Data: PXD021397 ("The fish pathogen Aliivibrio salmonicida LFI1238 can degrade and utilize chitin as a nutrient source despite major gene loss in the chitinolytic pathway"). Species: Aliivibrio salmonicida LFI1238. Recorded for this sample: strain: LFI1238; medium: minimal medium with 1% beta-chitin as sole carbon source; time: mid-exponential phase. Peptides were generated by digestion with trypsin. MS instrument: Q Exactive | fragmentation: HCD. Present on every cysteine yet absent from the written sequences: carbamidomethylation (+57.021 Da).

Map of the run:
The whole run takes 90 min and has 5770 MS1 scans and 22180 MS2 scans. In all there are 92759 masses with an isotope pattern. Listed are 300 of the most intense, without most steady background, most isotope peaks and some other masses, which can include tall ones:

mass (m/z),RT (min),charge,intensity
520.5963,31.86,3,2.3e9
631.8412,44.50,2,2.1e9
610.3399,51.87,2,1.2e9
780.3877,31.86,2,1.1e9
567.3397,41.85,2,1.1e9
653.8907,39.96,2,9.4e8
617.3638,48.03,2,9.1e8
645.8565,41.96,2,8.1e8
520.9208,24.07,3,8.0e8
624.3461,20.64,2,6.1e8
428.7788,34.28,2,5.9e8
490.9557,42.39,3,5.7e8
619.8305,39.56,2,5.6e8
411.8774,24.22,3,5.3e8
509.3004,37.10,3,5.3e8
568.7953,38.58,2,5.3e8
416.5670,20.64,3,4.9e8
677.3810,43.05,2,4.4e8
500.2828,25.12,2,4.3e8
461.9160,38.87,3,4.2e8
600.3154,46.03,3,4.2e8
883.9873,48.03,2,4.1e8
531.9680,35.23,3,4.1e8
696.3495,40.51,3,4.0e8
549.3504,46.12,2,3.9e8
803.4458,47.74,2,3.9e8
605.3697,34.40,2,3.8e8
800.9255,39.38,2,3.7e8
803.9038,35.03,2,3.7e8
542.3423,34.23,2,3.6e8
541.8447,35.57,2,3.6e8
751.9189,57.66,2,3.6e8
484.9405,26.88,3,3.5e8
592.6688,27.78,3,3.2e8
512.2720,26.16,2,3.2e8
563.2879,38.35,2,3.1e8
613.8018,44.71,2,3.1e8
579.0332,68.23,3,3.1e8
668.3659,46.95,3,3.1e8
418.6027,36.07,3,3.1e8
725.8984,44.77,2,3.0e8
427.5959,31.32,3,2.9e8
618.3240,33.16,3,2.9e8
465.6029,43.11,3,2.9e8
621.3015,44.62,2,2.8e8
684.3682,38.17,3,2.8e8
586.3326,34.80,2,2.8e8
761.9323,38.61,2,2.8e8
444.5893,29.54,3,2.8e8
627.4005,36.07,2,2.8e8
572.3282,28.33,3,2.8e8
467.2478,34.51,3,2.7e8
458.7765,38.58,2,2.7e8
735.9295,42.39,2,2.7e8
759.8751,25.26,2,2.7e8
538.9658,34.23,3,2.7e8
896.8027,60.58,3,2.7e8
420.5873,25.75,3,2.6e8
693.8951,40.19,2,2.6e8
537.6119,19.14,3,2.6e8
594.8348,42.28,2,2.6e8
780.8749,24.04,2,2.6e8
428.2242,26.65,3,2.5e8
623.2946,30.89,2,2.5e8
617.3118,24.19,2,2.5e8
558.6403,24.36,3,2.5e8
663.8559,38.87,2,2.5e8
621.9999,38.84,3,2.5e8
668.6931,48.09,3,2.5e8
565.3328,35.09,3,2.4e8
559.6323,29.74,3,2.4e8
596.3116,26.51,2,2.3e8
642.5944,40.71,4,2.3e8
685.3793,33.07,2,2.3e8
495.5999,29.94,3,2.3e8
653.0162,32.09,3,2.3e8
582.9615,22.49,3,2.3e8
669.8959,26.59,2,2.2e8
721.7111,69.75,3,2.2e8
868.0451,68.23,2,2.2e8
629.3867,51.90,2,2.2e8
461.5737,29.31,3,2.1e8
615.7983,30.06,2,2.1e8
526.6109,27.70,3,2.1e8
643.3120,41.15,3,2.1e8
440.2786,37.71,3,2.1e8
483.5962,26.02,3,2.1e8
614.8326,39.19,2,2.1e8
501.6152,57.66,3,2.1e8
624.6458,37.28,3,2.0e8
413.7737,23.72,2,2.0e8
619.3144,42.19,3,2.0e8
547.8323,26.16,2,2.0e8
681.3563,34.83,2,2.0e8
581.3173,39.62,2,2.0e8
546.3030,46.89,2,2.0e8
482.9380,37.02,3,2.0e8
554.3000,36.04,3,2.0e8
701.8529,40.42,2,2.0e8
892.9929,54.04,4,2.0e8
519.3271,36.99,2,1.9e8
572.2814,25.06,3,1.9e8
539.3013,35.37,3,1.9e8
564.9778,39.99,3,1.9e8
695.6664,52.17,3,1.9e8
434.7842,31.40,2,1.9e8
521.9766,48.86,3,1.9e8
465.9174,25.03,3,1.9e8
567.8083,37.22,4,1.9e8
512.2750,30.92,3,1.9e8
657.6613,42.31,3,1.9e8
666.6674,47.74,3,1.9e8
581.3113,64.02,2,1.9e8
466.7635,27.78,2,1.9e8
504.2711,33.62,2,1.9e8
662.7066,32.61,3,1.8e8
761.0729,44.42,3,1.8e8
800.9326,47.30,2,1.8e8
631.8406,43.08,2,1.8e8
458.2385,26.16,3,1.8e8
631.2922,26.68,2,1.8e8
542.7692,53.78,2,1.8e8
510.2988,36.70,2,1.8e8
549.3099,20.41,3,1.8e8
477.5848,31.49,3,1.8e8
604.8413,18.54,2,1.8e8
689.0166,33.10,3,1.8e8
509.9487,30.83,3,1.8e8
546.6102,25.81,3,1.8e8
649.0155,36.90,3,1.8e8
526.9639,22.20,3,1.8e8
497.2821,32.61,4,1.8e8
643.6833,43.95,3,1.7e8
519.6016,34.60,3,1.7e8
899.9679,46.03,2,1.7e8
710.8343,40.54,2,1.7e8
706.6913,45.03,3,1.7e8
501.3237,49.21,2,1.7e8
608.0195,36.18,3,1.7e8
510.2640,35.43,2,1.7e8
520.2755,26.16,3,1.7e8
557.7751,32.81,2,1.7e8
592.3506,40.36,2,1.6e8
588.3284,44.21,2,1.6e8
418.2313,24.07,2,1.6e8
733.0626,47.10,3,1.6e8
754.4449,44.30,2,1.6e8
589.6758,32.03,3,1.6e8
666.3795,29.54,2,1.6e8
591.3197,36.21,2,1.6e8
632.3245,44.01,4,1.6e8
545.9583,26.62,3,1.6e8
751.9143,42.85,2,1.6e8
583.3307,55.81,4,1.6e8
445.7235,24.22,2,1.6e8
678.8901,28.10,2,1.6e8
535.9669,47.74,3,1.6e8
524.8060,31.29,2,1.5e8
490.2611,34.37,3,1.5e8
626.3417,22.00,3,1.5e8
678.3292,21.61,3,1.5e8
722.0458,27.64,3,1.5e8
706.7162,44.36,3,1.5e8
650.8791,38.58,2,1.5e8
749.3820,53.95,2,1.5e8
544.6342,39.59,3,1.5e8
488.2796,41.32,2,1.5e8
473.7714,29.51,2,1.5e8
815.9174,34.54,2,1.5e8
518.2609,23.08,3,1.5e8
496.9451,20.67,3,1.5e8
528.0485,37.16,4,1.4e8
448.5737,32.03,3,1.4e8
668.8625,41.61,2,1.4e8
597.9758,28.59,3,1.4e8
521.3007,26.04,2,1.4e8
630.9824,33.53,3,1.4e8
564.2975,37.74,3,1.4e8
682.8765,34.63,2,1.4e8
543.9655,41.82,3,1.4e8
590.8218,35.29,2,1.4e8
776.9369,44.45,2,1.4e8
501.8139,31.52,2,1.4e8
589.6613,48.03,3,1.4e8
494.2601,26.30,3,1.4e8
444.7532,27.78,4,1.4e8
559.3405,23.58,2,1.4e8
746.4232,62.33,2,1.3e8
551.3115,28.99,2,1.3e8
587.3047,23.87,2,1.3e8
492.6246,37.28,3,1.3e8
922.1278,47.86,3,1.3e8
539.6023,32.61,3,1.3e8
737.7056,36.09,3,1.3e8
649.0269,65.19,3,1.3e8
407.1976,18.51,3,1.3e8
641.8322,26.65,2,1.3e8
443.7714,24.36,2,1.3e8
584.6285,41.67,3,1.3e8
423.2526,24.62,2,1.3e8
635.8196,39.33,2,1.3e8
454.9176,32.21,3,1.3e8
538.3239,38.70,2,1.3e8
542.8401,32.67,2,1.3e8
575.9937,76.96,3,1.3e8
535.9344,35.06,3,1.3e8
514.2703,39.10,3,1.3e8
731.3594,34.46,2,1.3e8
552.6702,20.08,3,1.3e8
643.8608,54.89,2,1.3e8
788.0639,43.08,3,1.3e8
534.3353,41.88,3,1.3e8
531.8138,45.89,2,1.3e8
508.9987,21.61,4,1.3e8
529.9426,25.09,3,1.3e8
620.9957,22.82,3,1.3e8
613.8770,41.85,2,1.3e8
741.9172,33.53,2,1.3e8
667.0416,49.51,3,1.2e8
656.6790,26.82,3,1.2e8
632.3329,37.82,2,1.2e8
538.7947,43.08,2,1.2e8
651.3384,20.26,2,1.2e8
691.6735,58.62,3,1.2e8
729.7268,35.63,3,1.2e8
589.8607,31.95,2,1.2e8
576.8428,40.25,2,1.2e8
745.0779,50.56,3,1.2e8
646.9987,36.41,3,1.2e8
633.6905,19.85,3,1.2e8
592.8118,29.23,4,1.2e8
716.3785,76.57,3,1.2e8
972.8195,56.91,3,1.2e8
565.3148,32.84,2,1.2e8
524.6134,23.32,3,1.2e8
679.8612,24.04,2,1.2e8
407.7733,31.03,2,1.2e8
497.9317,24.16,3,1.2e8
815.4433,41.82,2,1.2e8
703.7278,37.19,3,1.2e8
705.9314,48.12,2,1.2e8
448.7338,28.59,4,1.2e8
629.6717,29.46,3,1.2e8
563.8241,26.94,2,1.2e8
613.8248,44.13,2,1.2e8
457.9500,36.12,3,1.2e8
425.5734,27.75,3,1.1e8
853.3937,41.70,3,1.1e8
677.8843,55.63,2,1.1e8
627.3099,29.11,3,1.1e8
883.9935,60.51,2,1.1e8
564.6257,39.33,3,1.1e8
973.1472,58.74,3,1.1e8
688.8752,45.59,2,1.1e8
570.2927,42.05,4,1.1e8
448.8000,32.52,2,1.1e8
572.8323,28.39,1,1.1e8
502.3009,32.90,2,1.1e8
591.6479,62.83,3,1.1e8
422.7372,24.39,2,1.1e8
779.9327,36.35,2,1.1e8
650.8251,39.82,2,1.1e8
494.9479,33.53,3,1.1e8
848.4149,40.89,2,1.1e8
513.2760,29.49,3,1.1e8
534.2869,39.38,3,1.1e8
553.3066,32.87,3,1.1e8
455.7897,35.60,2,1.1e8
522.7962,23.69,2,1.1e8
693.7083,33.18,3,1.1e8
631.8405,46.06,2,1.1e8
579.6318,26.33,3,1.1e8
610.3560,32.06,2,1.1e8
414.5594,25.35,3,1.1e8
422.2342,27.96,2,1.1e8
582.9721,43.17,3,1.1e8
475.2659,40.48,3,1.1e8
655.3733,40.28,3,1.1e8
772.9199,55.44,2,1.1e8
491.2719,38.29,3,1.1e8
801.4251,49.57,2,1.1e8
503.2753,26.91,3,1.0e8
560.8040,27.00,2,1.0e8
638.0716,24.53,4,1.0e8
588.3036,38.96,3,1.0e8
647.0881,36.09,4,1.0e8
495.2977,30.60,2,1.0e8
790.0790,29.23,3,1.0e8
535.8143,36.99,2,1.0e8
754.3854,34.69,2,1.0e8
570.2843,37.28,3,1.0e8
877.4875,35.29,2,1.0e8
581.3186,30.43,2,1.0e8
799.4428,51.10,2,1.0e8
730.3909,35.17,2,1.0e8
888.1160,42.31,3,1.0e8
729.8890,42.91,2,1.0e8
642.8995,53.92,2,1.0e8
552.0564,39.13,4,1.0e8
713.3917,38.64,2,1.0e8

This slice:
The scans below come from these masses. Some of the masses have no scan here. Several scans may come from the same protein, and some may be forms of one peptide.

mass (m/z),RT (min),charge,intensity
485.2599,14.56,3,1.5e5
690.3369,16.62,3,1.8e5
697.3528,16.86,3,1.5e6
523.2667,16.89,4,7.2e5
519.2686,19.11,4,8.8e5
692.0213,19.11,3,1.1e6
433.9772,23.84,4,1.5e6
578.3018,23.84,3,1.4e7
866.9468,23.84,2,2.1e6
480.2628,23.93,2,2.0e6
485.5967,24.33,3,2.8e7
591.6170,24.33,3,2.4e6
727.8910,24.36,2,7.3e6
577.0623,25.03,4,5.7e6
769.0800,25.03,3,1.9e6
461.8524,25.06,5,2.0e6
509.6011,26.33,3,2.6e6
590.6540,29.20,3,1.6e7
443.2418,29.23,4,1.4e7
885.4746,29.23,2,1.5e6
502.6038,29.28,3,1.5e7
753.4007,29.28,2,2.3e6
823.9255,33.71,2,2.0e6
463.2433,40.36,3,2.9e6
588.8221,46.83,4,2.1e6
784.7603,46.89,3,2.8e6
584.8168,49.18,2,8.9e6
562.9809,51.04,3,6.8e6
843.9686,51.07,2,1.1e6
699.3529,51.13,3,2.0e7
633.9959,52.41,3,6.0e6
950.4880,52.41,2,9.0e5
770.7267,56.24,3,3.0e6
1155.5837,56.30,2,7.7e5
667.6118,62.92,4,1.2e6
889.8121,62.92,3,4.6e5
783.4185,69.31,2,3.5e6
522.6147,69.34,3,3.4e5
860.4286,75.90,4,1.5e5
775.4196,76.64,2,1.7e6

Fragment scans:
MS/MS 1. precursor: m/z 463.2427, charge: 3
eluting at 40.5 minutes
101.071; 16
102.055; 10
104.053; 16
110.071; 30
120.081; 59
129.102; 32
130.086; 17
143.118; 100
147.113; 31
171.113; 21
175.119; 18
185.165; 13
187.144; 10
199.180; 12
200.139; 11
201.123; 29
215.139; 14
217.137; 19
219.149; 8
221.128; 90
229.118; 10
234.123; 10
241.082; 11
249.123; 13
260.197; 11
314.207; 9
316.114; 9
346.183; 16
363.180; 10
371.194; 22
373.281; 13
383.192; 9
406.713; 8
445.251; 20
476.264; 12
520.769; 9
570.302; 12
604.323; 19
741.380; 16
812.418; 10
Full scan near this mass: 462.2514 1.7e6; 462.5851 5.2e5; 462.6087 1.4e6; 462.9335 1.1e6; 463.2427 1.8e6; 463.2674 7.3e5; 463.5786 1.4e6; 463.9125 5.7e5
ID: TFVDLAHQLGMR
Certainty: very strong
Next best: none
Explained peaks: 143.118 is LG-CO internal, 221.128 is a2, 120.081 is immonium F, 110.071 is immonium H, 201.123 is DL-CO internal, 371.194 is y6^2, 171.113 is LG internal, 604.323 is y5, 175.119 is y1, 104.053 is immonium M, 101.071 is immonium Q, 741.380 is y6, 249.123 is b2, 476.264 is y4, 570.302 is y10^2, 812.418 is y7, 363.180 is y3, 229.118 is DL internal, 520.769 is y9^2, 406.713 is y7^2

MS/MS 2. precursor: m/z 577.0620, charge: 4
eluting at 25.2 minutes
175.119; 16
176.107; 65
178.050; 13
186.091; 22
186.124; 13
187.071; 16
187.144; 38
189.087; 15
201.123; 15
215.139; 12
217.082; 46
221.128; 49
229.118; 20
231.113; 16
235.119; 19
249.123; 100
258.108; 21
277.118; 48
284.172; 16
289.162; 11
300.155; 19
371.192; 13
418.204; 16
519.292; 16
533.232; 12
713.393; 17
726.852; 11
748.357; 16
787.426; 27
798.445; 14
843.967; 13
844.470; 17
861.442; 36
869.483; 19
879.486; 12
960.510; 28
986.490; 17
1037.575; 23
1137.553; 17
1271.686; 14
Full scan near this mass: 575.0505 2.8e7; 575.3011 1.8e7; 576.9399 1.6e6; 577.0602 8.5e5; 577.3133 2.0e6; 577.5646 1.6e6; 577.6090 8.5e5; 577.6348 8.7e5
ID: FTLDAALSSKPHPAGVGSALTHK
Certainty: strong
Next best: none
Explained peaks: 249.123 is b2, 221.128 is a2, 787.426 is y16^2, 1037.575 is y11, 258.108 is DAA internal, 300.155 is LDA internal, 869.483 is y9, 713.393 is y7, 844.470 is y17^2 iso1, 231.113 is b2-H2O, 519.292 is y11^2, 284.172 is y2, 1271.686 is y13, 843.967 is y17^2, 371.192 is LDAA internal, 879.486 is y18^2

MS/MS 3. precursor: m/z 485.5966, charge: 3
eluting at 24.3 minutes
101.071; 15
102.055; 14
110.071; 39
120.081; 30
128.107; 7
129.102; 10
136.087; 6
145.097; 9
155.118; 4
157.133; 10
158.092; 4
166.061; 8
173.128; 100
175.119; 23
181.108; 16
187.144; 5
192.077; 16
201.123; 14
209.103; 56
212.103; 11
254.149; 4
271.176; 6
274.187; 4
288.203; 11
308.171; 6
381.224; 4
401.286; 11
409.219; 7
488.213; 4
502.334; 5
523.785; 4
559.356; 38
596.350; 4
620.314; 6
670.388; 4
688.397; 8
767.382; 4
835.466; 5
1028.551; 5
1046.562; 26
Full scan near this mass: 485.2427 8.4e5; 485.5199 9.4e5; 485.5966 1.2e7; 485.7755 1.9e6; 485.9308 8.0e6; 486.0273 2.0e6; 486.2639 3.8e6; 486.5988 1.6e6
ID: TVAHPNFEGTLIR
Certainty: very strong
Next best: none
Explained peaks: 173.128 is a2, 209.103 is AH internal, 110.071 is immonium H, 559.356 is y5, 120.081 is immonium F, 1046.562 is y9, 175.119 is y1, 181.108 is AH-CO internal, 102.055 is immonium E, 201.123 is b2, 288.203 is y2, 401.286 is y3, 212.103 is PN internal, 688.397 is y6, 409.219 is b4, 271.176 is y2-NH3, 620.314 is b6, 308.171 is VAH internal, 502.334 is y4, 1028.551 is y9-H2O, 835.466 is y7, 767.382 is b7, 254.149 is b3-H2O, 381.224 is a4, 158.092 is y1-NH3, 523.785 is y9^2, 670.388 is y6-H2O, 488.213 is PNFE internal

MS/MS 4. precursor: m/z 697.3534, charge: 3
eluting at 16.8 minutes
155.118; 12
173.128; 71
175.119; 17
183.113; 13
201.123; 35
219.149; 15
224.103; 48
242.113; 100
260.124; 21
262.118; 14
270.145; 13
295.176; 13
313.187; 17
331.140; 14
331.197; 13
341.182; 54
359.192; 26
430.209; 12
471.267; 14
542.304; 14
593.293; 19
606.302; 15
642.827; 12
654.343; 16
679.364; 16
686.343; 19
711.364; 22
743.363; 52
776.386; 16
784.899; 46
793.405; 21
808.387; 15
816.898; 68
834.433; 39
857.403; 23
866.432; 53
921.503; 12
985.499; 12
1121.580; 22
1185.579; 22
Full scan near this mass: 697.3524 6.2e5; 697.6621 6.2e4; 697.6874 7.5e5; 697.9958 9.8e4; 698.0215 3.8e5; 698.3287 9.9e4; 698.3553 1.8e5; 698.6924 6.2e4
ID: ASTVVFNSVAEKNHAM[+15.9949]VNR
Certainty: very strong
Next best: none
Explained peaks: 242.113 is b3-H2O, 173.128 is TV-CO internal, 816.898 is y14^2, 341.182 is b4-H2O, 866.432 is y15^2, 743.363 is y6, 784.899 is y14-CH4SO^2, 834.433 is y15-CH4SO^2, 201.123 is TV internal, 359.192 is b4, 857.403 is y7, 1121.580 is y10-CH4SO, 1185.579 is y10, 260.124 is b3, 793.405 is y7-CH4SO, 593.293 is y10^2, 686.343 is y12^2, 175.119 is y1, 679.364 is y6-CH4SO, 654.343 is y12-CH4SO^2, 808.387 is y14-NH3^2, 606.302 is y5, 542.304 is y5-CH4SO, 262.118 is FN internal, 471.267 is y4-CH4SO, 331.197 is a4, 183.113 is TV-H2O internal, 642.827 is y11^2, 921.503 is y8-CH4SO, 985.499 is y8

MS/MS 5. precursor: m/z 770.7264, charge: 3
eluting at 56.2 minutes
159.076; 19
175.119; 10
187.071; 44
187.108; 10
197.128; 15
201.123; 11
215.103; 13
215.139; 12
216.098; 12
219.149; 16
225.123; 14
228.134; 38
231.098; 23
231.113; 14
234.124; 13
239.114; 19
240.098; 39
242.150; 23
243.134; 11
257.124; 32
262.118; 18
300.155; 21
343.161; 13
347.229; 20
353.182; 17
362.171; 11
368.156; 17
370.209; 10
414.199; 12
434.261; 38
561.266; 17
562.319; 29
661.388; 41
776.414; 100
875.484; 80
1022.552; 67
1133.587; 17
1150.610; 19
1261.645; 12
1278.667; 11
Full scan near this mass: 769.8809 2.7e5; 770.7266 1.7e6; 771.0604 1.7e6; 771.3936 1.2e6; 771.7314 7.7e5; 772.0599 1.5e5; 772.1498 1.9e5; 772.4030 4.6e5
ID: GELNFTELQQQFVDVQSSIK
Certainty: very strong
Next best: none
Explained peaks: 776.414 is y7, 875.484 is y8, 1022.552 is y9, 187.071 is b2, 661.388 is y6, 434.261 is y4, 228.134 is LN internal, 257.124 is QQ internal, 562.319 is y5, 242.150 is LQ internal, 231.098 is TE internal, 300.155 is b3, 347.229 is y3, 1150.610 is y10, 159.076 is a2, 262.118 is NF internal, 1133.587 is y10-NH3, 561.266 is b5, 225.123 is EL-H2O internal, 234.124 is NF-CO internal, 215.103 is VD internal, 343.161 is DVQ internal, 1261.645 is y11-NH3, 215.139 is EL-CO internal, 216.098 is QS internal, 414.199 is b4, 362.171 is FVD internal, 1278.667 is y11, 243.134 is EL internal, 201.123 is SI internal, 187.108 is VD-CO internal, 370.209 is LQQ internal

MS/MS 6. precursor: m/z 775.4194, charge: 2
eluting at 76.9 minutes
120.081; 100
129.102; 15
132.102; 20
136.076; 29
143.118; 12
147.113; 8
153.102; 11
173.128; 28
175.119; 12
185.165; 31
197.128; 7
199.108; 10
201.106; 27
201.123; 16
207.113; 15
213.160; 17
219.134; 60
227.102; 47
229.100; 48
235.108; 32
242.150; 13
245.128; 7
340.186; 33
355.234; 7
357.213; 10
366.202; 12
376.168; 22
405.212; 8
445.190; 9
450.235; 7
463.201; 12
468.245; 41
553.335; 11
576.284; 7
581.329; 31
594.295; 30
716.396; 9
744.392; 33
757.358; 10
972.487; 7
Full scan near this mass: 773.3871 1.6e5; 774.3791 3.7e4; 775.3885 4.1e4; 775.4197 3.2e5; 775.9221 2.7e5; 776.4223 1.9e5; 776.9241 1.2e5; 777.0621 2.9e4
ID: IVPELQLYPMFSI
Certainty: very strong
Next best: none
Explained peaks: 120.081 is immonium F, 219.134 is y2, 468.245 is PELQ internal, 340.186 is PEL internal, 744.392 is PELQLY internal, 581.329 is PELQL internal, 185.165 is a2, 594.295 is y5, 136.076 is immonium Y, 376.168 is PMF internal, 132.102 is y1, 213.160 is b2, 201.123 is y2-H2O, 463.201 is PMFS internal, 366.202 is y3, 757.358 is y6, 405.212 is QLY internal, 576.284 is y5-H2O, 355.234 is LQL internal

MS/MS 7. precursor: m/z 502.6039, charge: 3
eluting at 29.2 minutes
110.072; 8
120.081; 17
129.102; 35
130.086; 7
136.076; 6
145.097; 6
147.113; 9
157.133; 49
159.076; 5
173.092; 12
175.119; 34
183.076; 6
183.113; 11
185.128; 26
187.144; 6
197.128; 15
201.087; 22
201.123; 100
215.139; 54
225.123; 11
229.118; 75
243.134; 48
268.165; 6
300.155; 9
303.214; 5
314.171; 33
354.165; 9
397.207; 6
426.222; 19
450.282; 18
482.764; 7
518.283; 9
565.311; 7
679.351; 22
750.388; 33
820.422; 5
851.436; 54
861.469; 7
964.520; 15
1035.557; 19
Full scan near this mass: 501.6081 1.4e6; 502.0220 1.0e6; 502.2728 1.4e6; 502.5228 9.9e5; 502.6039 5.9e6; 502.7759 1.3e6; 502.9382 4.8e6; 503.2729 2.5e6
ID: VELEALTANDFKR
Certainty: very strong
Next best: none
Explained peaks: 201.123 is a2, 229.118 is b2, 215.139 is LT internal, 851.436 is y7, 157.133 is AL-CO internal, 243.134 is EL internal, 175.119 is y1, 750.388 is y6, 314.171 is LEA internal, 185.128 is AL internal, 201.087 is EA internal, 679.351 is y5, 1035.557 is y9, 426.222 is y7^2, 450.282 is y3, 120.081 is immonium F, 197.128 is LT-H2O internal, 964.520 is y8, 173.092 is TA internal, 225.123 is EL-H2O internal, 518.283 is y9^2, 482.764 is y8^2, 565.311 is y4, 145.097 is TA-CO internal, 183.076 is EA-H2O internal, 187.144 is LT-CO internal, 303.214 is y2

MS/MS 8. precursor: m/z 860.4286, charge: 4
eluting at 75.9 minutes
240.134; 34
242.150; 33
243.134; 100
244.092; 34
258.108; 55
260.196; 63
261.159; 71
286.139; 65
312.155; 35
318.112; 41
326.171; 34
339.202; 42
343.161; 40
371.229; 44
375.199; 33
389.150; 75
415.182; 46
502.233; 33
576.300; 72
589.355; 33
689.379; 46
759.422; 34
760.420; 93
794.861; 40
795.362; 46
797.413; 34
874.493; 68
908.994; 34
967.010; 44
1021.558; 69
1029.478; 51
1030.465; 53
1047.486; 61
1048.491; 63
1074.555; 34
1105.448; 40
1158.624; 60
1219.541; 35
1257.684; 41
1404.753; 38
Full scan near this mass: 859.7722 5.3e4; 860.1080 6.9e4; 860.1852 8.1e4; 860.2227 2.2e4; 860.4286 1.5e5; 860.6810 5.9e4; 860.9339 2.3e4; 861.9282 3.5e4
ID: no peptide assigned

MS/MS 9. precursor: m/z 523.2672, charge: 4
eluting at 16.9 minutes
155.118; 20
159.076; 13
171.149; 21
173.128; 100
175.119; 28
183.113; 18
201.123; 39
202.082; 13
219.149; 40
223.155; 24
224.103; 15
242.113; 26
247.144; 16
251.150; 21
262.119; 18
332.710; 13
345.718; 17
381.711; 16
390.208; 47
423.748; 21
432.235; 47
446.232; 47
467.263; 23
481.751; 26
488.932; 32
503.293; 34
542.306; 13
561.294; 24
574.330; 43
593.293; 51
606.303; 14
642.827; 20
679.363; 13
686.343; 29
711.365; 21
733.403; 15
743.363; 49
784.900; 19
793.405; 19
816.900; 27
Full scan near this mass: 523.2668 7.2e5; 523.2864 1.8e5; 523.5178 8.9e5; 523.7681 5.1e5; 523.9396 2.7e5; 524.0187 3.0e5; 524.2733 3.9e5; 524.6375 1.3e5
The same neutral mass as scan 4, at another charge and at about the same time. Recurring here: scan 4's y1, y5, y6, y10^2, y11^2, y12^2 and y14^2.
ID: ASTVVFNSVAEKNHAM[+15.9949]VNR
Certainty: strong
Next best: none
Explained peaks: 593.293 is y10^2, 743.363 is y6, 686.343 is y12^2, 175.119 is y1, 816.900 is y14^2, 242.113 is b3-H2O, 561.294 is y10-CH4SO^2, 642.827 is y11^2, 784.900 is y14-CH4SO^2, 793.405 is y7-CH4SO, 606.303 is y5, 679.363 is y6-CH4SO, 542.306 is y5-CH4SO, 159.076 is b2

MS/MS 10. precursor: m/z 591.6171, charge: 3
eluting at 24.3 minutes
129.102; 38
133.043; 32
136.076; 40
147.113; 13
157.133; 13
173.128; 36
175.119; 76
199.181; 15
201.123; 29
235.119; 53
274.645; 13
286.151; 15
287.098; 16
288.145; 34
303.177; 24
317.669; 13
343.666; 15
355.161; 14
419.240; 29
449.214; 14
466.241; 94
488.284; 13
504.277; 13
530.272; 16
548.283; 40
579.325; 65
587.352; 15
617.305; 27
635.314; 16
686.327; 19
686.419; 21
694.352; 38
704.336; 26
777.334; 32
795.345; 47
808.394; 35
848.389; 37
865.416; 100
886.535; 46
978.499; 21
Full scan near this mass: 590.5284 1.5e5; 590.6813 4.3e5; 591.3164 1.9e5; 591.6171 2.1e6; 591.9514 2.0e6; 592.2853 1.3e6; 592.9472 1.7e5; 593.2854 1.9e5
ID: HPALESCLGNDIYQR
Certainty: very strong
Next best: none
Explained peaks: 865.416 is y7, 466.241 is y3, 175.119 is y1, 579.325 is y4, 235.119 is b2, 795.345 is b7, 548.283 is b5, 136.076 is immonium Y, 694.352 is y5, 848.389 is y7-NH3, 808.394 is y6, 288.145 is b3-H2O, 777.334 is b7-H2O, 133.043 is immonium C(cam), 419.240 is b4, 617.305 is b6-H2O, 303.177 is y2, 978.499 is y8, 635.314 is b6, 287.098 is GND internal, 530.272 is b5-H2O, 286.151 is y2-NH3, 449.214 is y3-NH3, 274.645 is b5^2

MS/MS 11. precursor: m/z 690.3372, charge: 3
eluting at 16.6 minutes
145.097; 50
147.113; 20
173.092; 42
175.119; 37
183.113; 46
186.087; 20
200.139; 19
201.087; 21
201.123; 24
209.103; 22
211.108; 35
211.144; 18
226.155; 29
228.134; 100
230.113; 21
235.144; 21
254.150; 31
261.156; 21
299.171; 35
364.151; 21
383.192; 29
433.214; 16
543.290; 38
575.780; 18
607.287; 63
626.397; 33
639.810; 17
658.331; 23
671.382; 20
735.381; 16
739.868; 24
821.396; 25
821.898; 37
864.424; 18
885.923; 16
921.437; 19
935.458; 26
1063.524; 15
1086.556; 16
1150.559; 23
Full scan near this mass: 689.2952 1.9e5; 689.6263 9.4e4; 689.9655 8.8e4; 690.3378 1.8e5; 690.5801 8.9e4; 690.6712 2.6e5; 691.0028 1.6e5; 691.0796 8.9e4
ID: LNAEYVTQSQAEKPSM[+15.9949]TR
Certainty: very strong
Next best: none
Explained peaks: 228.134 is b2, 607.287 is y5, 183.113 is VT-H2O internal, 173.092 is AE-CO internal, 543.290 is y5-CH4SO, 175.119 is y1, 821.898 is y14^2 iso1, 299.171 is b3, 211.108 is b2-NH3, 226.155 is KP internal, 935.458 is y8, 821.396 is y14^2, 739.868 is y13^2, 201.123 is VT internal, 1150.559 is y10, 201.087 is AE internal, 364.151 is AEY internal, 230.113 is TQ internal, 186.087 is NA internal, 671.382 is y6-CH4SO, 200.139 is a2, 921.437 is y16^2, 864.424 is y7, 575.780 is y10^2, 639.810 is y11^2, 885.923 is y15^2, 1086.556 is y10-CH4SO, 735.381 is y6, 1063.524 is y9

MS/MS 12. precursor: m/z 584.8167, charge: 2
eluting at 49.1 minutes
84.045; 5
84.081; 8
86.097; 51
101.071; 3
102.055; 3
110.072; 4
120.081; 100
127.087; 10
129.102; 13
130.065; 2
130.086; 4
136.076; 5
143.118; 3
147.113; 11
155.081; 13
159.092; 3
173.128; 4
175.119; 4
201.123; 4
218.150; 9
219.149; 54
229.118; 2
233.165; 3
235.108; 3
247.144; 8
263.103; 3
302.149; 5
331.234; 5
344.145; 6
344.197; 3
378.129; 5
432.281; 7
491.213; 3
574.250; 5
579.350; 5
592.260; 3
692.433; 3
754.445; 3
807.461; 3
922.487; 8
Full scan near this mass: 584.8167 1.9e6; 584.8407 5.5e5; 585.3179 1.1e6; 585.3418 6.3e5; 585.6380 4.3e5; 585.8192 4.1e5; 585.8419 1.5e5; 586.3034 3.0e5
ID: VFDDLFTIAK
Certainty: very strong
Next best: none
Explained peaks: 120.081 is immonium F, 219.149 is a2, 86.097 is immonium L/I, 129.102 is y1-H2O, 147.113 is y1, 218.150 is y2, 922.487 is y8, 247.144 is b2, 84.081 is immonium K-NH3, 432.281 is y4, 344.145 is DDL internal, 331.234 is y3, 378.129 is FDD internal, 579.350 is y5, 130.086 is y1-NH3, 201.123 is y2-NH3, 235.108 is FD-CO internal, 807.461 is y7, 491.213 is FDDL internal, 263.103 is FD internal, 692.433 is y6, 229.118 is DL internal

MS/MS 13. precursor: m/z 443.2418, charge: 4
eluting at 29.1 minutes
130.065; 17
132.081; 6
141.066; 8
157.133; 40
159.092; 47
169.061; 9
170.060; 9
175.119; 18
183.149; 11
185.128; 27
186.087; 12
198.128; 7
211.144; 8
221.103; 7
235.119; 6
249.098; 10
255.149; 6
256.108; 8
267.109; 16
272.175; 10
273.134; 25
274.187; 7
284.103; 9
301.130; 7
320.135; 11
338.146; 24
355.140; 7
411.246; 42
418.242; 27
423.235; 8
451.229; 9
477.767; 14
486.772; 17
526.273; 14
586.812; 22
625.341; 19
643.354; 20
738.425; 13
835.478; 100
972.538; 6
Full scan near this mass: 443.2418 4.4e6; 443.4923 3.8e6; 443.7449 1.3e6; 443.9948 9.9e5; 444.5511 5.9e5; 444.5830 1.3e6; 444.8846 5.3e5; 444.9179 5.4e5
ID: IANWLAEHPLVDHVR
Certainty: very strong
Next best: none
Explained peaks: 835.478 is y7, 159.092 is immonium W, 411.246 is y3, 157.133 is a2, 418.242 is y7^2, 185.128 is b2, 273.134 is NW-CO internal, 338.146 is AEH internal, 586.812 is y10^2, 643.354 is y11^2, 625.341 is y5, 175.119 is y1, 486.772 is y8^2, 267.109 is EH internal, 526.273 is y4, 477.767 is y8-H2O^2, 738.425 is y6, 186.087 is AN internal, 320.135 is AEH-H2O internal, 183.149 is PL-CO internal, 249.098 is EH-H2O internal, 451.229 is LAEH internal, 211.144 is PL internal, 274.187 is y2, 301.130 is NW internal, 235.119 is HP internal, 972.538 is y8

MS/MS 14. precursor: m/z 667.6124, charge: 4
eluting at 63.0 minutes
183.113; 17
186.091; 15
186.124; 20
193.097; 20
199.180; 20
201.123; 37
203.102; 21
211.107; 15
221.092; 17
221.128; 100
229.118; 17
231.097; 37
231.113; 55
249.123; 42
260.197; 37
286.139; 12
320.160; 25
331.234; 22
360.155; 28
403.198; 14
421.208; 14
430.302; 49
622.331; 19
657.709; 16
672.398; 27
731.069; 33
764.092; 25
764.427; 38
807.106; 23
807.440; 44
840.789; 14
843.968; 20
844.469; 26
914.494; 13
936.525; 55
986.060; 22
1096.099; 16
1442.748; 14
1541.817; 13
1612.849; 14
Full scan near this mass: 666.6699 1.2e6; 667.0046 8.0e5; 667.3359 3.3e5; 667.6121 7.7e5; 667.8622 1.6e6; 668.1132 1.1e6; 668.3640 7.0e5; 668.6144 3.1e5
ID: FTEVGYVGKEVDSIIRDLTDVAIK
Certainty: strong
Next best: none
Explained peaks: 221.128 is a2, 231.113 is b2-H2O, 936.525 is y17^2, 430.302 is y4, 807.440 is y22^3 iso1, 249.123 is b2, 764.427 is y21^3 iso1, 201.123 is SI internal, 260.197 is y2, 231.097 is TE internal, 731.069 is y20^3, 360.155 is b3-H2O, 672.398 is y12^2, 844.469 is y15^2 iso1, 320.160 is VGY internal, 764.092 is y21^3, 807.106 is y22^3, 986.060 is y18^2, 331.234 is y3, 203.102 is TE-CO internal, 193.097 is GY-CO internal, 186.124 is GK internal, 843.968 is y15^2, 221.092 is GY internal, 183.113 is SI-H2O internal, 229.118 is EV internal, 657.709 is y18^3, 1096.099 is y20^2, 211.107 is EV-H2O internal, 840.789 is y23^3, 286.139 is EVG internal

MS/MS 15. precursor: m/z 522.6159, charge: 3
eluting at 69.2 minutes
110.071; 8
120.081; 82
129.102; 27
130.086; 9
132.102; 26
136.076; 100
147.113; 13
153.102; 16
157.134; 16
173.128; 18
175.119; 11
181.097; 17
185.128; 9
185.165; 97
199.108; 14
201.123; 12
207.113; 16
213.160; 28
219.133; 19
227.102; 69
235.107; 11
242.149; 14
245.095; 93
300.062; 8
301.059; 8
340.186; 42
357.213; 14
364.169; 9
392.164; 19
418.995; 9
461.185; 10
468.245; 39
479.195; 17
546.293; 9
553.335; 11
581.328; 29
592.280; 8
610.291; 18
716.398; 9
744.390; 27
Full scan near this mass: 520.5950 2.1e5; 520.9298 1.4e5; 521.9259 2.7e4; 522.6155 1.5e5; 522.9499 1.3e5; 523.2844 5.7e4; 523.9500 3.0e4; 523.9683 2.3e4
Compared with scan 6, the neutral mass is about 16.00 Da heavier. The peaks in common include scan 6's b2, y1 and y2. Shifted by that mass: scan 6's y5 to 610.291.
ID: IVPELQLYPM[+15.9949]FSI
Certainty: strong
Next best: none
Explained peaks: 136.076 is immonium Y, 185.165 is a2, 120.081 is immonium F, 340.186 is PEL internal, 468.245 is PELQ internal, 581.328 is PELQL internal, 213.160 is b2, 744.390 is PELQLY internal, 132.102 is y1, 219.133 is y2, 392.164 is PM[+15.9949]F internal, 610.291 is y5, 479.195 is PM[+15.9949]FS internal, 201.123 is y2-H2O, 546.293 is y5-CH4SO, 592.280 is y5-H2O

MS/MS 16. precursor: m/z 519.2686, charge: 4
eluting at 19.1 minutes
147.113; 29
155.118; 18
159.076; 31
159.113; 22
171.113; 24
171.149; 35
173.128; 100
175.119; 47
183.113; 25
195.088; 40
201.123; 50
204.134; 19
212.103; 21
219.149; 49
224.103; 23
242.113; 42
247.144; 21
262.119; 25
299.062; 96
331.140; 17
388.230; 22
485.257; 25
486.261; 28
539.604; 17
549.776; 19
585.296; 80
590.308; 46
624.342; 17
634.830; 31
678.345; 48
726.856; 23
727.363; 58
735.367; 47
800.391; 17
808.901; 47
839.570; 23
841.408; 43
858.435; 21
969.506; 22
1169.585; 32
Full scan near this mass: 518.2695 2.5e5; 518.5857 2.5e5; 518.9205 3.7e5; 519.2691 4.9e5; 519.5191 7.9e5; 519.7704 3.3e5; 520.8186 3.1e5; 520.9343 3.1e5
Relative to scan 4, this peptide measures about 15.99 Da lighter. The peaks in common include that scan's y1. Shifted by that mass: that scan's y5 to 590.308, y6 to 727.363, y7 to 841.408, y8 to 969.506, y10 to 1169.585.
ID: ASTVVFNSVAEKNHAMVNR
Certainty: very strong
Next best: none
Explained peaks: 173.128 is TV-CO internal, 585.296 is y10^2, 727.363 is y6, 201.123 is TV internal, 219.149 is VF-CO internal, 678.345 is y12^2, 808.901 is y14^2, 735.367 is y13^2, 175.119 is y1, 590.308 is y5, 841.408 is y7, 242.113 is b3-H2O, 1169.585 is y10, 634.830 is y11^2, 159.076 is b2, 262.119 is FN internal, 485.257 is y8^2, 183.113 is TV-H2O internal, 171.113 is VA internal, 726.856 is y13-NH3^2, 969.506 is y8, 388.230 is y3, 247.144 is VF internal, 858.435 is y15^2, 549.776 is y9^2, 800.391 is y14-NH3^2, 539.604 is y14^3

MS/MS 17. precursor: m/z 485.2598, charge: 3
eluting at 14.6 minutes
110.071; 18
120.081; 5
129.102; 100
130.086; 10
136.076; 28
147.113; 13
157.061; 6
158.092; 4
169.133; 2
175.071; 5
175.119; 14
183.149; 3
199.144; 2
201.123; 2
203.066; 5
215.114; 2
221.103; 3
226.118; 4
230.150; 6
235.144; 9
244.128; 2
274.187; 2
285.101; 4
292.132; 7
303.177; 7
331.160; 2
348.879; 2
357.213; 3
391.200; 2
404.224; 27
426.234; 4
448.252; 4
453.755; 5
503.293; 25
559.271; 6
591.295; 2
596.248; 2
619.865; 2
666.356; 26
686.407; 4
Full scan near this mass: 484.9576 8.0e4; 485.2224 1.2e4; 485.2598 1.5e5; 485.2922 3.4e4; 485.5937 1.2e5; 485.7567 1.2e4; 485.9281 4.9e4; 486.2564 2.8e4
ID: SDKLDTKYVTAGR
Certainty: very strong
Next best: none
Explained peaks: 136.076 is immonium Y, 404.224 is y4, 666.356 is y6, 503.293 is y5, 175.119 is y1, 303.177 is y3, 230.150 is TK internal, 559.271 is b5, 175.071 is a2, 203.066 is b2, 448.252 is y8^2, 426.234 is b4-H2O, 158.092 is y1-NH3, 357.213 is DKL internal, 244.128 is DK internal, 331.160 is b3, 201.123 is VT internal, 215.114 is y2-NH3

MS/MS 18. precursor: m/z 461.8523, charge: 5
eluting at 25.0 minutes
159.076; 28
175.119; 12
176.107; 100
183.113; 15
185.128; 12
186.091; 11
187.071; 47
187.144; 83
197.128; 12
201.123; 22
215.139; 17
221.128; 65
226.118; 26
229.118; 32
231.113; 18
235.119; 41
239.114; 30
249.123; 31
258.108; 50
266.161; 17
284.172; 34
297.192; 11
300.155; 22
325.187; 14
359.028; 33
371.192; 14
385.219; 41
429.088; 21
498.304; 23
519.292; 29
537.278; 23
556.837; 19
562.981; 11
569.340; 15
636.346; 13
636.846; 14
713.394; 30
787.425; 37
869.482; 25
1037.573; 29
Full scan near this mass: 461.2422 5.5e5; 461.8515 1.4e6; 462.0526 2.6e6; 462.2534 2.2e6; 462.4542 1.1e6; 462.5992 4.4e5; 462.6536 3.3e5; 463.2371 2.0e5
Same neutral mass as scan 2, in a different charge state and at about the same time. The peaks in common include that scan's b2, y2, y7, y9, y11, y11^2 and y16^2.
ID: FTLDAALSSKPHPAGVGSALTHK
Certainty: very strong
Next best: none
Explained peaks: 221.128 is a2, 258.108 is DAA internal, 385.219 is y3, 787.425 is y16^2, 284.172 is y2, 249.123 is b2, 713.394 is y7, 1037.573 is y11, 519.292 is y11^2, 226.118 is PAG internal, 869.482 is y9, 498.304 is y4, 300.155 is LDA internal, 231.113 is b2-H2O, 266.161 is y2-H2O, 569.340 is y5, 636.846 is y13^2 iso1, 371.192 is LDAA internal, 325.187 is PAGV internal, 636.346 is y13^2, 562.981 is y17^3

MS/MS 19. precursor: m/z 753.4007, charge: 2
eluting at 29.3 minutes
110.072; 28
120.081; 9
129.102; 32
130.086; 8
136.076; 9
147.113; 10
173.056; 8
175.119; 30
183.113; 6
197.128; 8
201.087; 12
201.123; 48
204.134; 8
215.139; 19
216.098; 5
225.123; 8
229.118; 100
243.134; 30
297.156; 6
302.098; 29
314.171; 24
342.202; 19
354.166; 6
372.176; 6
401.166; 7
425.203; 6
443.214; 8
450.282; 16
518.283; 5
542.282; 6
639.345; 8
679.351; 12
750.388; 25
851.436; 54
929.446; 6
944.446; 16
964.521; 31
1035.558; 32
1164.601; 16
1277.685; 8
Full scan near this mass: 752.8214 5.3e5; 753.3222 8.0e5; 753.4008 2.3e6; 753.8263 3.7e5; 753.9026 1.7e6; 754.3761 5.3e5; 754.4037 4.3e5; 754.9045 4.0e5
The same neutral mass as scan 7, at another charge and at about the same time. Shared peaks include that scan's y1, y3, y5, y6, y7, y8, y9 and y9^2.
ID: VELEALTANDFKR
Certainty: very strong
Next best: none
Explained peaks: 229.118 is b2, 851.436 is y7, 201.123 is a2, 1035.558 is y9, 964.521 is y8, 243.134 is EL internal, 175.119 is y1, 750.388 is y6, 314.171 is LEA internal, 342.202 is b3, 215.139 is LT internal, 1164.601 is y10, 450.282 is y3, 679.351 is y5, 201.087 is EA internal, 120.081 is immonium F, 1277.685 is y11, 639.345 is y11^2, 225.123 is EL-H2O internal, 197.128 is LT-H2O internal, 443.214 is ELEA internal, 354.166 is ELE-H2O internal, 542.282 is b5, 372.176 is ELE internal, 518.283 is y9^2

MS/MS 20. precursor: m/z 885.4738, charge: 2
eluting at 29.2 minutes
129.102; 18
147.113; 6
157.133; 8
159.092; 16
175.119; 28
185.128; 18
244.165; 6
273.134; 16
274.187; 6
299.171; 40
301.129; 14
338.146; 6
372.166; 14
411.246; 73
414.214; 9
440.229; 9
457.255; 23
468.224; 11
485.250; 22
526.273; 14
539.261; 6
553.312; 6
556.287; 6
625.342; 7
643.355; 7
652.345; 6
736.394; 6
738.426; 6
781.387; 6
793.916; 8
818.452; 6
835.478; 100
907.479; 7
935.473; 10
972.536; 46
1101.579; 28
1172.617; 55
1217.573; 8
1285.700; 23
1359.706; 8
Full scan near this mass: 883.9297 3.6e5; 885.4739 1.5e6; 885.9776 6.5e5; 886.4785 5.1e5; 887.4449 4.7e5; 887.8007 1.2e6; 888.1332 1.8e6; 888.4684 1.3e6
Same neutral mass as scan 13, in a different charge state and at about the same time. Shared peaks include that scan's y2, y3, y4, y5, y6, y7, y8 and y11^2.
ID: IANWLAEHPLVDHVR
Certainty: very strong
Next best: none
Explained peaks: 835.478 is y7, 411.246 is y3, 1172.617 is y10, 972.536 is y8, 299.171 is b3, 175.119 is y1, 1101.579 is y9, 457.255 is a4, 1285.700 is y11, 485.250 is b4, 185.128 is b2, 159.092 is immonium W, 273.134 is NW-CO internal, 372.166 is ANW internal, 301.129 is NW internal, 526.273 is y4, 468.224 is b4-NH3, 935.473 is b8, 414.214 is NWL internal, 1359.706 is b12, 157.133 is a2, 907.479 is a8, 625.342 is y5, 643.355 is y11^2, 736.394 is y12^2, 338.146 is AEH internal, 738.426 is y6, 274.187 is y2, 818.452 is y7-NH3, 652.345 is b6-NH3, 781.387 is b7-NH3

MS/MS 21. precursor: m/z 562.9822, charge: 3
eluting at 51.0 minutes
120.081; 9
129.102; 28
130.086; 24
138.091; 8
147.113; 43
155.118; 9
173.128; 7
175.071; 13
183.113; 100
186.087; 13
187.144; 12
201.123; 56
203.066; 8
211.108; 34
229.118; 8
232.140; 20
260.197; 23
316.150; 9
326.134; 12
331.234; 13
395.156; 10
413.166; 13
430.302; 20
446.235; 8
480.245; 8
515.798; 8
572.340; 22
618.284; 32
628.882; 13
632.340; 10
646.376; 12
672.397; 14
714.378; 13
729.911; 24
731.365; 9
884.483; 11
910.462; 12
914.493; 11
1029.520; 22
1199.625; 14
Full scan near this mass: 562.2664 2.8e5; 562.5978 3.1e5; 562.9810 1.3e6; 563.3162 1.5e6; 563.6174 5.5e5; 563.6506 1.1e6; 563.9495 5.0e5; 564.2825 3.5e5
Compared with scan 14, this peptide measures about 980.50 Da lighter. Recurring here: scan 14's y2, y3, y4 and y12^2.
ID: EVDSIIRDLTDVAIK
Certainty: very strong
Next best: none
Explained peaks: 201.123 is a2, 147.113 is y1, 211.108 is b2-H2O, 129.102 is y1-H2O, 130.086 is y1-NH3, 729.911 is y13^2, 260.197 is y2, 572.340 is y10^2, 430.302 is y4, 672.397 is y12^2, 413.166 is b4-H2O, 628.882 is y11^2, 331.234 is y3, 175.071 is DS-CO internal, 714.378 is b13^2, 646.376 is y6, 910.462 is b8-H2O, 326.134 is b3-H2O, 316.150 is a3, 203.066 is DS internal, 515.798 is y9^2, 229.118 is b2

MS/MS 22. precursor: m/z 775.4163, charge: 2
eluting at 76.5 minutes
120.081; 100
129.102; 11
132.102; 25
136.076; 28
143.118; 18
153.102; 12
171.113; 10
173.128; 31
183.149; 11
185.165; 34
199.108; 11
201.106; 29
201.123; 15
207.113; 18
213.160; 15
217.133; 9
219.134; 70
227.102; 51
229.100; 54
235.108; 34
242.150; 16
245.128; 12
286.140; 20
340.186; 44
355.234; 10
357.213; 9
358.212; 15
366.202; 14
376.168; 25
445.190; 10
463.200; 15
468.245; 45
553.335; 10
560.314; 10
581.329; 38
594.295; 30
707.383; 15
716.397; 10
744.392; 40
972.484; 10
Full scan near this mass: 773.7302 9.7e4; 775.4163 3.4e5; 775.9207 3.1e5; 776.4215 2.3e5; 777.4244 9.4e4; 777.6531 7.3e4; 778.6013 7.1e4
The same precursor as scan 6 and at about the same time. Shared peaks include that scan's b2, y1, y2, y3 and y5.
ID: IVPELQLYPMFSI
Certainty: strong
Next best: none
Explained peaks: 120.081 is immonium F, 219.134 is y2, 468.245 is PELQ internal, 340.186 is PEL internal, 744.392 is PELQLY internal, 581.329 is PELQL internal, 185.165 is a2, 594.295 is y5, 136.076 is immonium Y, 132.102 is y1, 376.168 is PMF internal, 213.160 is b2, 463.200 is PMFS internal, 201.123 is y2-H2O, 366.202 is y3, 355.234 is LQL internal

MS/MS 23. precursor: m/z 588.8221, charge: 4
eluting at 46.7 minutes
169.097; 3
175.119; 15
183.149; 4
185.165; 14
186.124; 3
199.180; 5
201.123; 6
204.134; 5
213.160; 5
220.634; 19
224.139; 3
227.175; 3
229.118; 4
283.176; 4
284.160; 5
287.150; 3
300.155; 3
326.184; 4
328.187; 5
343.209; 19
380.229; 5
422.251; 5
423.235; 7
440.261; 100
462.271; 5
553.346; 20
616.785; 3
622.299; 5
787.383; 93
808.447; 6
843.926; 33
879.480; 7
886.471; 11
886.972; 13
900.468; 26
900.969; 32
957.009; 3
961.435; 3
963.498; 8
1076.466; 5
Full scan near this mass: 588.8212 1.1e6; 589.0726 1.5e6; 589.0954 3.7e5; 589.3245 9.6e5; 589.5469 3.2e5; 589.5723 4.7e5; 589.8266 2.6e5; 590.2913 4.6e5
ID: FRAEEQAEDRILDILLPPAR
Certainty: strong
Next best: none
Explained peaks: 440.261 is y4, 787.383 is b13^2, 843.926 is b14^2, 900.969 is b15^2 iso1, 900.468 is b15^2, 553.346 is y5, 343.209 is y3, 220.634 is y4^2, 175.119 is y1, 423.235 is y4-NH3, 201.123 is LD-CO internal, 199.180 is IL-CO internal, 1076.466 is b9, 422.251 is y4-H2O, 326.184 is y3-NH3, 229.118 is LD internal, 227.175 is IL internal, 957.009 is b16^2, 616.785 is b10^2, 287.150 is b2-NH3, 961.435 is b8, 169.097 is PA internal

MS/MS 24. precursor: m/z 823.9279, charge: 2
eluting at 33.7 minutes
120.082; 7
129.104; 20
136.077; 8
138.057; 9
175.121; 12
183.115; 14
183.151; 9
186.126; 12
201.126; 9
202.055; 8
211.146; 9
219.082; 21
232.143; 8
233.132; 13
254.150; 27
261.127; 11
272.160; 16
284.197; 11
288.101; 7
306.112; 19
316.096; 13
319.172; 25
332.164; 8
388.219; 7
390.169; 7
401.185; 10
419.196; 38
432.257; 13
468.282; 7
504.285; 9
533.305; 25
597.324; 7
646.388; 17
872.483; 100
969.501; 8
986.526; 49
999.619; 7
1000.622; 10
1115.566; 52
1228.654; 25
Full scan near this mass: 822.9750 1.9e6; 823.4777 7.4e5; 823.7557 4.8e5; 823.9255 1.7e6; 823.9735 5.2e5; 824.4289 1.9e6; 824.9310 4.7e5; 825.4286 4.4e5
ID: LSAM[+15.9949]IENPELTISGR
Certainty: very strong
Next best: none
Explained peaks: 872.483 is y8, 1115.566 is y10, 986.526 is y9, 419.196 is b4, 254.150 is b3-H2O, 319.172 is y3, 1228.654 is y11, 533.305 is y5, 219.082 is AM[+15.9949] internal, 306.112 is SAM[+15.9949] internal, 646.388 is y6, 272.160 is b3, 183.115 is b2-H2O, 233.132 is M[+15.9949]I-CO internal, 432.257 is y4, 175.121 is y1, 261.127 is M[+15.9949]I internal, 401.185 is b4-H2O, 201.126 is b2, 232.143 is y2, 332.164 is AM[+15.9949]I internal, 969.501 is y9-NH3, 390.169 is M[+15.9949]IE internal, 288.101 is SAM[+15.9949]-H2O internal, 388.219 is y7^2, 468.282 is b5-CH4SO, 597.324 is b6-CH4SO

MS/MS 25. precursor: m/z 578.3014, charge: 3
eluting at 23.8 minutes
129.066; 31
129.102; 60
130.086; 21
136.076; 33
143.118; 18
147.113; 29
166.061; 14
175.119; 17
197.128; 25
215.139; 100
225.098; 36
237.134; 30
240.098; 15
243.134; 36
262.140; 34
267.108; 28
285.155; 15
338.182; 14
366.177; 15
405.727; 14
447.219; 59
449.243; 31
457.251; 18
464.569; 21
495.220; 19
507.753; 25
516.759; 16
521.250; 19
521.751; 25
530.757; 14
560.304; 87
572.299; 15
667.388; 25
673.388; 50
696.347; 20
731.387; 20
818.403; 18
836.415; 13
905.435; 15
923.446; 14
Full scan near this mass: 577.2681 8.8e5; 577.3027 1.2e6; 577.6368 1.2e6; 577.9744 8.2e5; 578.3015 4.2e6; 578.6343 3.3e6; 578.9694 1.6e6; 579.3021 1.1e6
ID: EIVHELDSHIIGQDK
Certainty: very strong
Next best: none
Explained peaks: 215.139 is a2, 560.304 is y5, 129.102 is y1-H2O, 447.219 is y4, 673.388 is y6, 225.098 is SH internal, 243.134 is b2, 262.140 is y2, 449.243 is y8^2, 237.134 is VH internal, 147.113 is y1, 267.108 is HE internal, 521.751 is b9-H2O^2, 130.086 is y1-NH3, 464.569 is y12^3, 696.347 is y12^2, 495.220 is HELD internal, 818.403 is b7-H2O, 905.435 is b8-H2O, 366.177 is VHE internal, 572.299 is precursor-H2O^3, 405.727 is y7^2, 338.182 is SHI internal, 530.757 is b9^2, 923.446 is b8, 836.415 is b7

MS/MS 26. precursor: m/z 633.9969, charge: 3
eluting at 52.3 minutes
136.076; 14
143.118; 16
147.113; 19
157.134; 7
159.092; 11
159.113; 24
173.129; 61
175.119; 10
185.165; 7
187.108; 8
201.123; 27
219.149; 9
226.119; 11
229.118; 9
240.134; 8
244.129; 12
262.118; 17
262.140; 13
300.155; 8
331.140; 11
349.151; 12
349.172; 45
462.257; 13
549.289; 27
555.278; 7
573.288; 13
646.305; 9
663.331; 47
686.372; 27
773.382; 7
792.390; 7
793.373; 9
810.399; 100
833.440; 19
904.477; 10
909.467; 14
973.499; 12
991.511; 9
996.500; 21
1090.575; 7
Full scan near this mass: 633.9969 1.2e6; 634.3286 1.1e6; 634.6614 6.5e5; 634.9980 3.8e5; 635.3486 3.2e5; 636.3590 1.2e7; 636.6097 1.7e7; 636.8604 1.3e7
ID: SLDKELFASVFNSLSDK
Certainty: very strong
Next best: none
Explained peaks: 810.399 is y7, 173.129 is a2, 663.331 is y6, 349.172 is y3, 201.123 is b2, 549.289 is y5, 686.372 is b6, 159.113 is SV-CO internal, 996.500 is y9, 833.440 is b7, 147.113 is y1, 262.118 is FN internal, 909.467 is y8, 262.140 is y2, 573.288 is b5, 462.257 is y4, 349.151 is FNS internal, 244.129 is y2-H2O, 973.499 is b9-H2O, 331.140 is FNS-H2O internal, 904.477 is b8, 793.373 is y7-NH3, 991.511 is b9, 646.305 is y6-NH3, 229.118 is LD internal, 187.108 is SV internal, 1090.575 is b10, 792.390 is y7-H2O, 555.278 is b5-H2O

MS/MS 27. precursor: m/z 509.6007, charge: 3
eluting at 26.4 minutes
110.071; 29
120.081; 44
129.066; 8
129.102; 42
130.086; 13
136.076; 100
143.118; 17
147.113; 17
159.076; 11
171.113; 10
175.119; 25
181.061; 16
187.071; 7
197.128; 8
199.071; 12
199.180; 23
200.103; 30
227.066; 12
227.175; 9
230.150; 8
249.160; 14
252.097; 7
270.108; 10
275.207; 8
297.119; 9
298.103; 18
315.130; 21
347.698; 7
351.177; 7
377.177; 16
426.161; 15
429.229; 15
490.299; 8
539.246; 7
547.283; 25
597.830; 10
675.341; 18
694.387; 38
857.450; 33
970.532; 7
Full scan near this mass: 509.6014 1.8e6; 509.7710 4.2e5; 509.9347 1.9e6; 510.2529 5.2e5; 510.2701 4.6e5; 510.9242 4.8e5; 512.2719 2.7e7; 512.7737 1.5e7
ID: EDAQLLYGFNTKK
Certainty: very strong
Next best: none
Explained peaks: 136.076 is immonium Y, 120.081 is immonium F, 129.102 is y1-H2O, 694.387 is y6, 857.450 is y7, 200.103 is AQ internal, 199.180 is LL-CO internal, 315.130 is DAQ internal, 298.103 is b3-H2O, 147.113 is y1, 429.229 is y7^2, 426.161 is b4-H2O, 130.086 is y1-NH3, 227.066 is b2-H2O, 159.076 is DA-CO internal, 597.830 is y10-NH3^2, 227.175 is LL internal, 490.299 is y4, 275.207 is y2, 230.150 is TK internal, 539.246 is b5-H2O, 347.698 is y6^2, 970.532 is y8, 187.071 is DA internal

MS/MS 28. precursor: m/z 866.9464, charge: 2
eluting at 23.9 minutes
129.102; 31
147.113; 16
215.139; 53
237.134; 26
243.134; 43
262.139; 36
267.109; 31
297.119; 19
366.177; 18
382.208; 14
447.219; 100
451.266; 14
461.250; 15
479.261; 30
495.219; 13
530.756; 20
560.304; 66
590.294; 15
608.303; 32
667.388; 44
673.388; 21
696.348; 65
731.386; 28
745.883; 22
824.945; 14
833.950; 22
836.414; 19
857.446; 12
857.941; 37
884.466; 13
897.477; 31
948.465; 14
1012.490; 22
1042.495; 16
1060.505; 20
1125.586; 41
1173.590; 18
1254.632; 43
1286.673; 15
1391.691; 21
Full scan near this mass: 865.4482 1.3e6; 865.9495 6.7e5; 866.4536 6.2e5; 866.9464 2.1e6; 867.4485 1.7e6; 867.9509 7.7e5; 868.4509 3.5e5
Same neutral mass as scan 25, in a different charge state and at about the same time. The peaks in common include scan 25's b7, b9^2, y1, y2, y4, y5, y6 and y12^2.
ID: EIVHELDSHIIGQDK
Certainty: very strong
Next best: none
Explained peaks: 447.219 is y4, 560.304 is y5, 696.348 is y12^2, 215.139 is a2, 1254.632 is y11, 243.134 is b2, 1125.586 is y10, 857.941 is precursor-H2O^2, 262.139 is y2, 608.303 is b5, 267.109 is HE internal, 129.102 is y1-H2O, 897.477 is y8, 479.261 is b4, 237.134 is VH internal, 745.883 is y13^2, 673.388 is y6, 1391.691 is y12, 1060.505 is b9, 530.756 is b9^2, 836.414 is b7, 1173.590 is b10, 366.177 is VHE internal, 147.113 is y1, 1042.495 is b9-H2O, 461.250 is b4-H2O, 590.294 is b5-H2O, 1286.673 is b11, 451.266 is a4, 495.219 is HELD internal

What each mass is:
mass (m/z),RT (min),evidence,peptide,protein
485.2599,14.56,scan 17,SDKLDTKYVTAGR,metC
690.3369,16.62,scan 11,LNAEYVTQSQAEKPSM[+15.9949]TR,malS
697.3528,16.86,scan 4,ASTVVFNSVAEKNHAM[+15.9949]VNR,metC
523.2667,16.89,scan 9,ASTVVFNSVAEKNHAM[+15.9949]VNR,metC
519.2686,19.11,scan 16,ASTVVFNSVAEKNHAMVNR,metC
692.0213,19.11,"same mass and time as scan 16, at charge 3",ASTVVFNSVAEKNHAMVNR,metC
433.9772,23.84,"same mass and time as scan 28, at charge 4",EIVHELDSHIIGQDK,hslU
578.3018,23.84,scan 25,EIVHELDSHIIGQDK,hslU
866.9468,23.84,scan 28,EIVHELDSHIIGQDK,hslU
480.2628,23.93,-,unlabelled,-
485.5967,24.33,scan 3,TVAHPNFEGTLIR,metC
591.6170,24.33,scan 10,HPALESCLGNDIYQR,metC
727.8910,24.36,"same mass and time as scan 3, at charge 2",TVAHPNFEGTLIR,metC
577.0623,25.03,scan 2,FTLDAALSSKPHPAGVGSALTHK,gshA
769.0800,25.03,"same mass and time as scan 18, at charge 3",FTLDAALSSKPHPAGVGSALTHK,gshA
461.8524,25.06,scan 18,FTLDAALSSKPHPAGVGSALTHK,gshA
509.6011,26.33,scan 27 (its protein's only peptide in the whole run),EDAQLLYGFNTKK,ruvA (rests on one peptide)
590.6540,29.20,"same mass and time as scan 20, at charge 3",IANWLAEHPLVDHVR,metC
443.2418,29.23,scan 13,IANWLAEHPLVDHVR,metC
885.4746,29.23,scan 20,IANWLAEHPLVDHVR,metC
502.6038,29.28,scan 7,VELEALTANDFKR,hslU
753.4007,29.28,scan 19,VELEALTANDFKR,hslU
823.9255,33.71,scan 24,LSAM[+15.9949]IENPELTISGR,gshA
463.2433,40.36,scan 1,TFVDLAHQLGMR,malS
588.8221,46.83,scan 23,FRAEEQAEDRILDILLPPAR,hslU
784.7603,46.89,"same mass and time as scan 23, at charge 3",FRAEEQAEDRILDILLPPAR,hslU
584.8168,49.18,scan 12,VFDDLFTIAK,gshA
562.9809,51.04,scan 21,EVDSIIRDLTDVAIK,hslU
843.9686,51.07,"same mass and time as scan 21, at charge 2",EVDSIIRDLTDVAIK,hslU
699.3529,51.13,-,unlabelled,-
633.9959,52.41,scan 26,SLDKELFASVFNSLSDK,Exported protein (B6EMJ6)
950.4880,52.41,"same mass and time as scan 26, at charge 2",SLDKELFASVFNSLSDK,Exported protein (B6EMJ6)
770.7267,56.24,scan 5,GELNFTELQQQFVDVQSSIK,Exported protein (B6EMJ6)
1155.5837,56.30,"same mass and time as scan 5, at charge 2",GELNFTELQQQFVDVQSSIK,Exported protein (B6EMJ6)
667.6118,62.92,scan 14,FTEVGYVGKEVDSIIRDLTDVAIK,hslU
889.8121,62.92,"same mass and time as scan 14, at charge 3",FTEVGYVGKEVDSIIRDLTDVAIK,hslU
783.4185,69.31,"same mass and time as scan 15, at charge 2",IVPELQLYPM[+15.9949]FSI,Exported protein (B6EMJ6)
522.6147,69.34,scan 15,IVPELQLYPM[+15.9949]FSI,Exported protein (B6EMJ6)
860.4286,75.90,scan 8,unlabelled,-
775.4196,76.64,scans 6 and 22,IVPELQLYPMFSI,Exported protein (B6EMJ6)

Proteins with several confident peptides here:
- Scans 1 and 11: 2 peptides of Alpha-amylase (malS, B6EGT4). These scans cover residues 221-232 and 417-434 of its 554 residues.
- Scans 2, 12, 18 and 24: 3 peptides of Glutamate--cysteine ligase (gshA, B6EGB3). These scans cover residues 32-54, 407-416 and 434-448 of its 521 residues.
- Scans 3, 4, 9, 10, 13, 16, 17 and 20: 5 peptides of Cystathionine beta-lyase (metC, B6EKF6). These scans cover residues 2-14, 30-48, 270-299 and 356-368 of its 396 residues.
- Scans 5, 6, 15, 22 and 26: 3 peptides of Exported protein (VSAL_I1697, B6EMJ6). These scans cover residues 163-179, 183-202 and 236-248 of its 248 residues.
- Scans 7, 14, 19, 21, 23, 25 and 28: 5 peptides of ATP-dependent protease ATPase subunit HslU (hslU, B6EML9). These scans cover residues 8-22, 86-109, 121-140 and 331-343 of its 444 residues.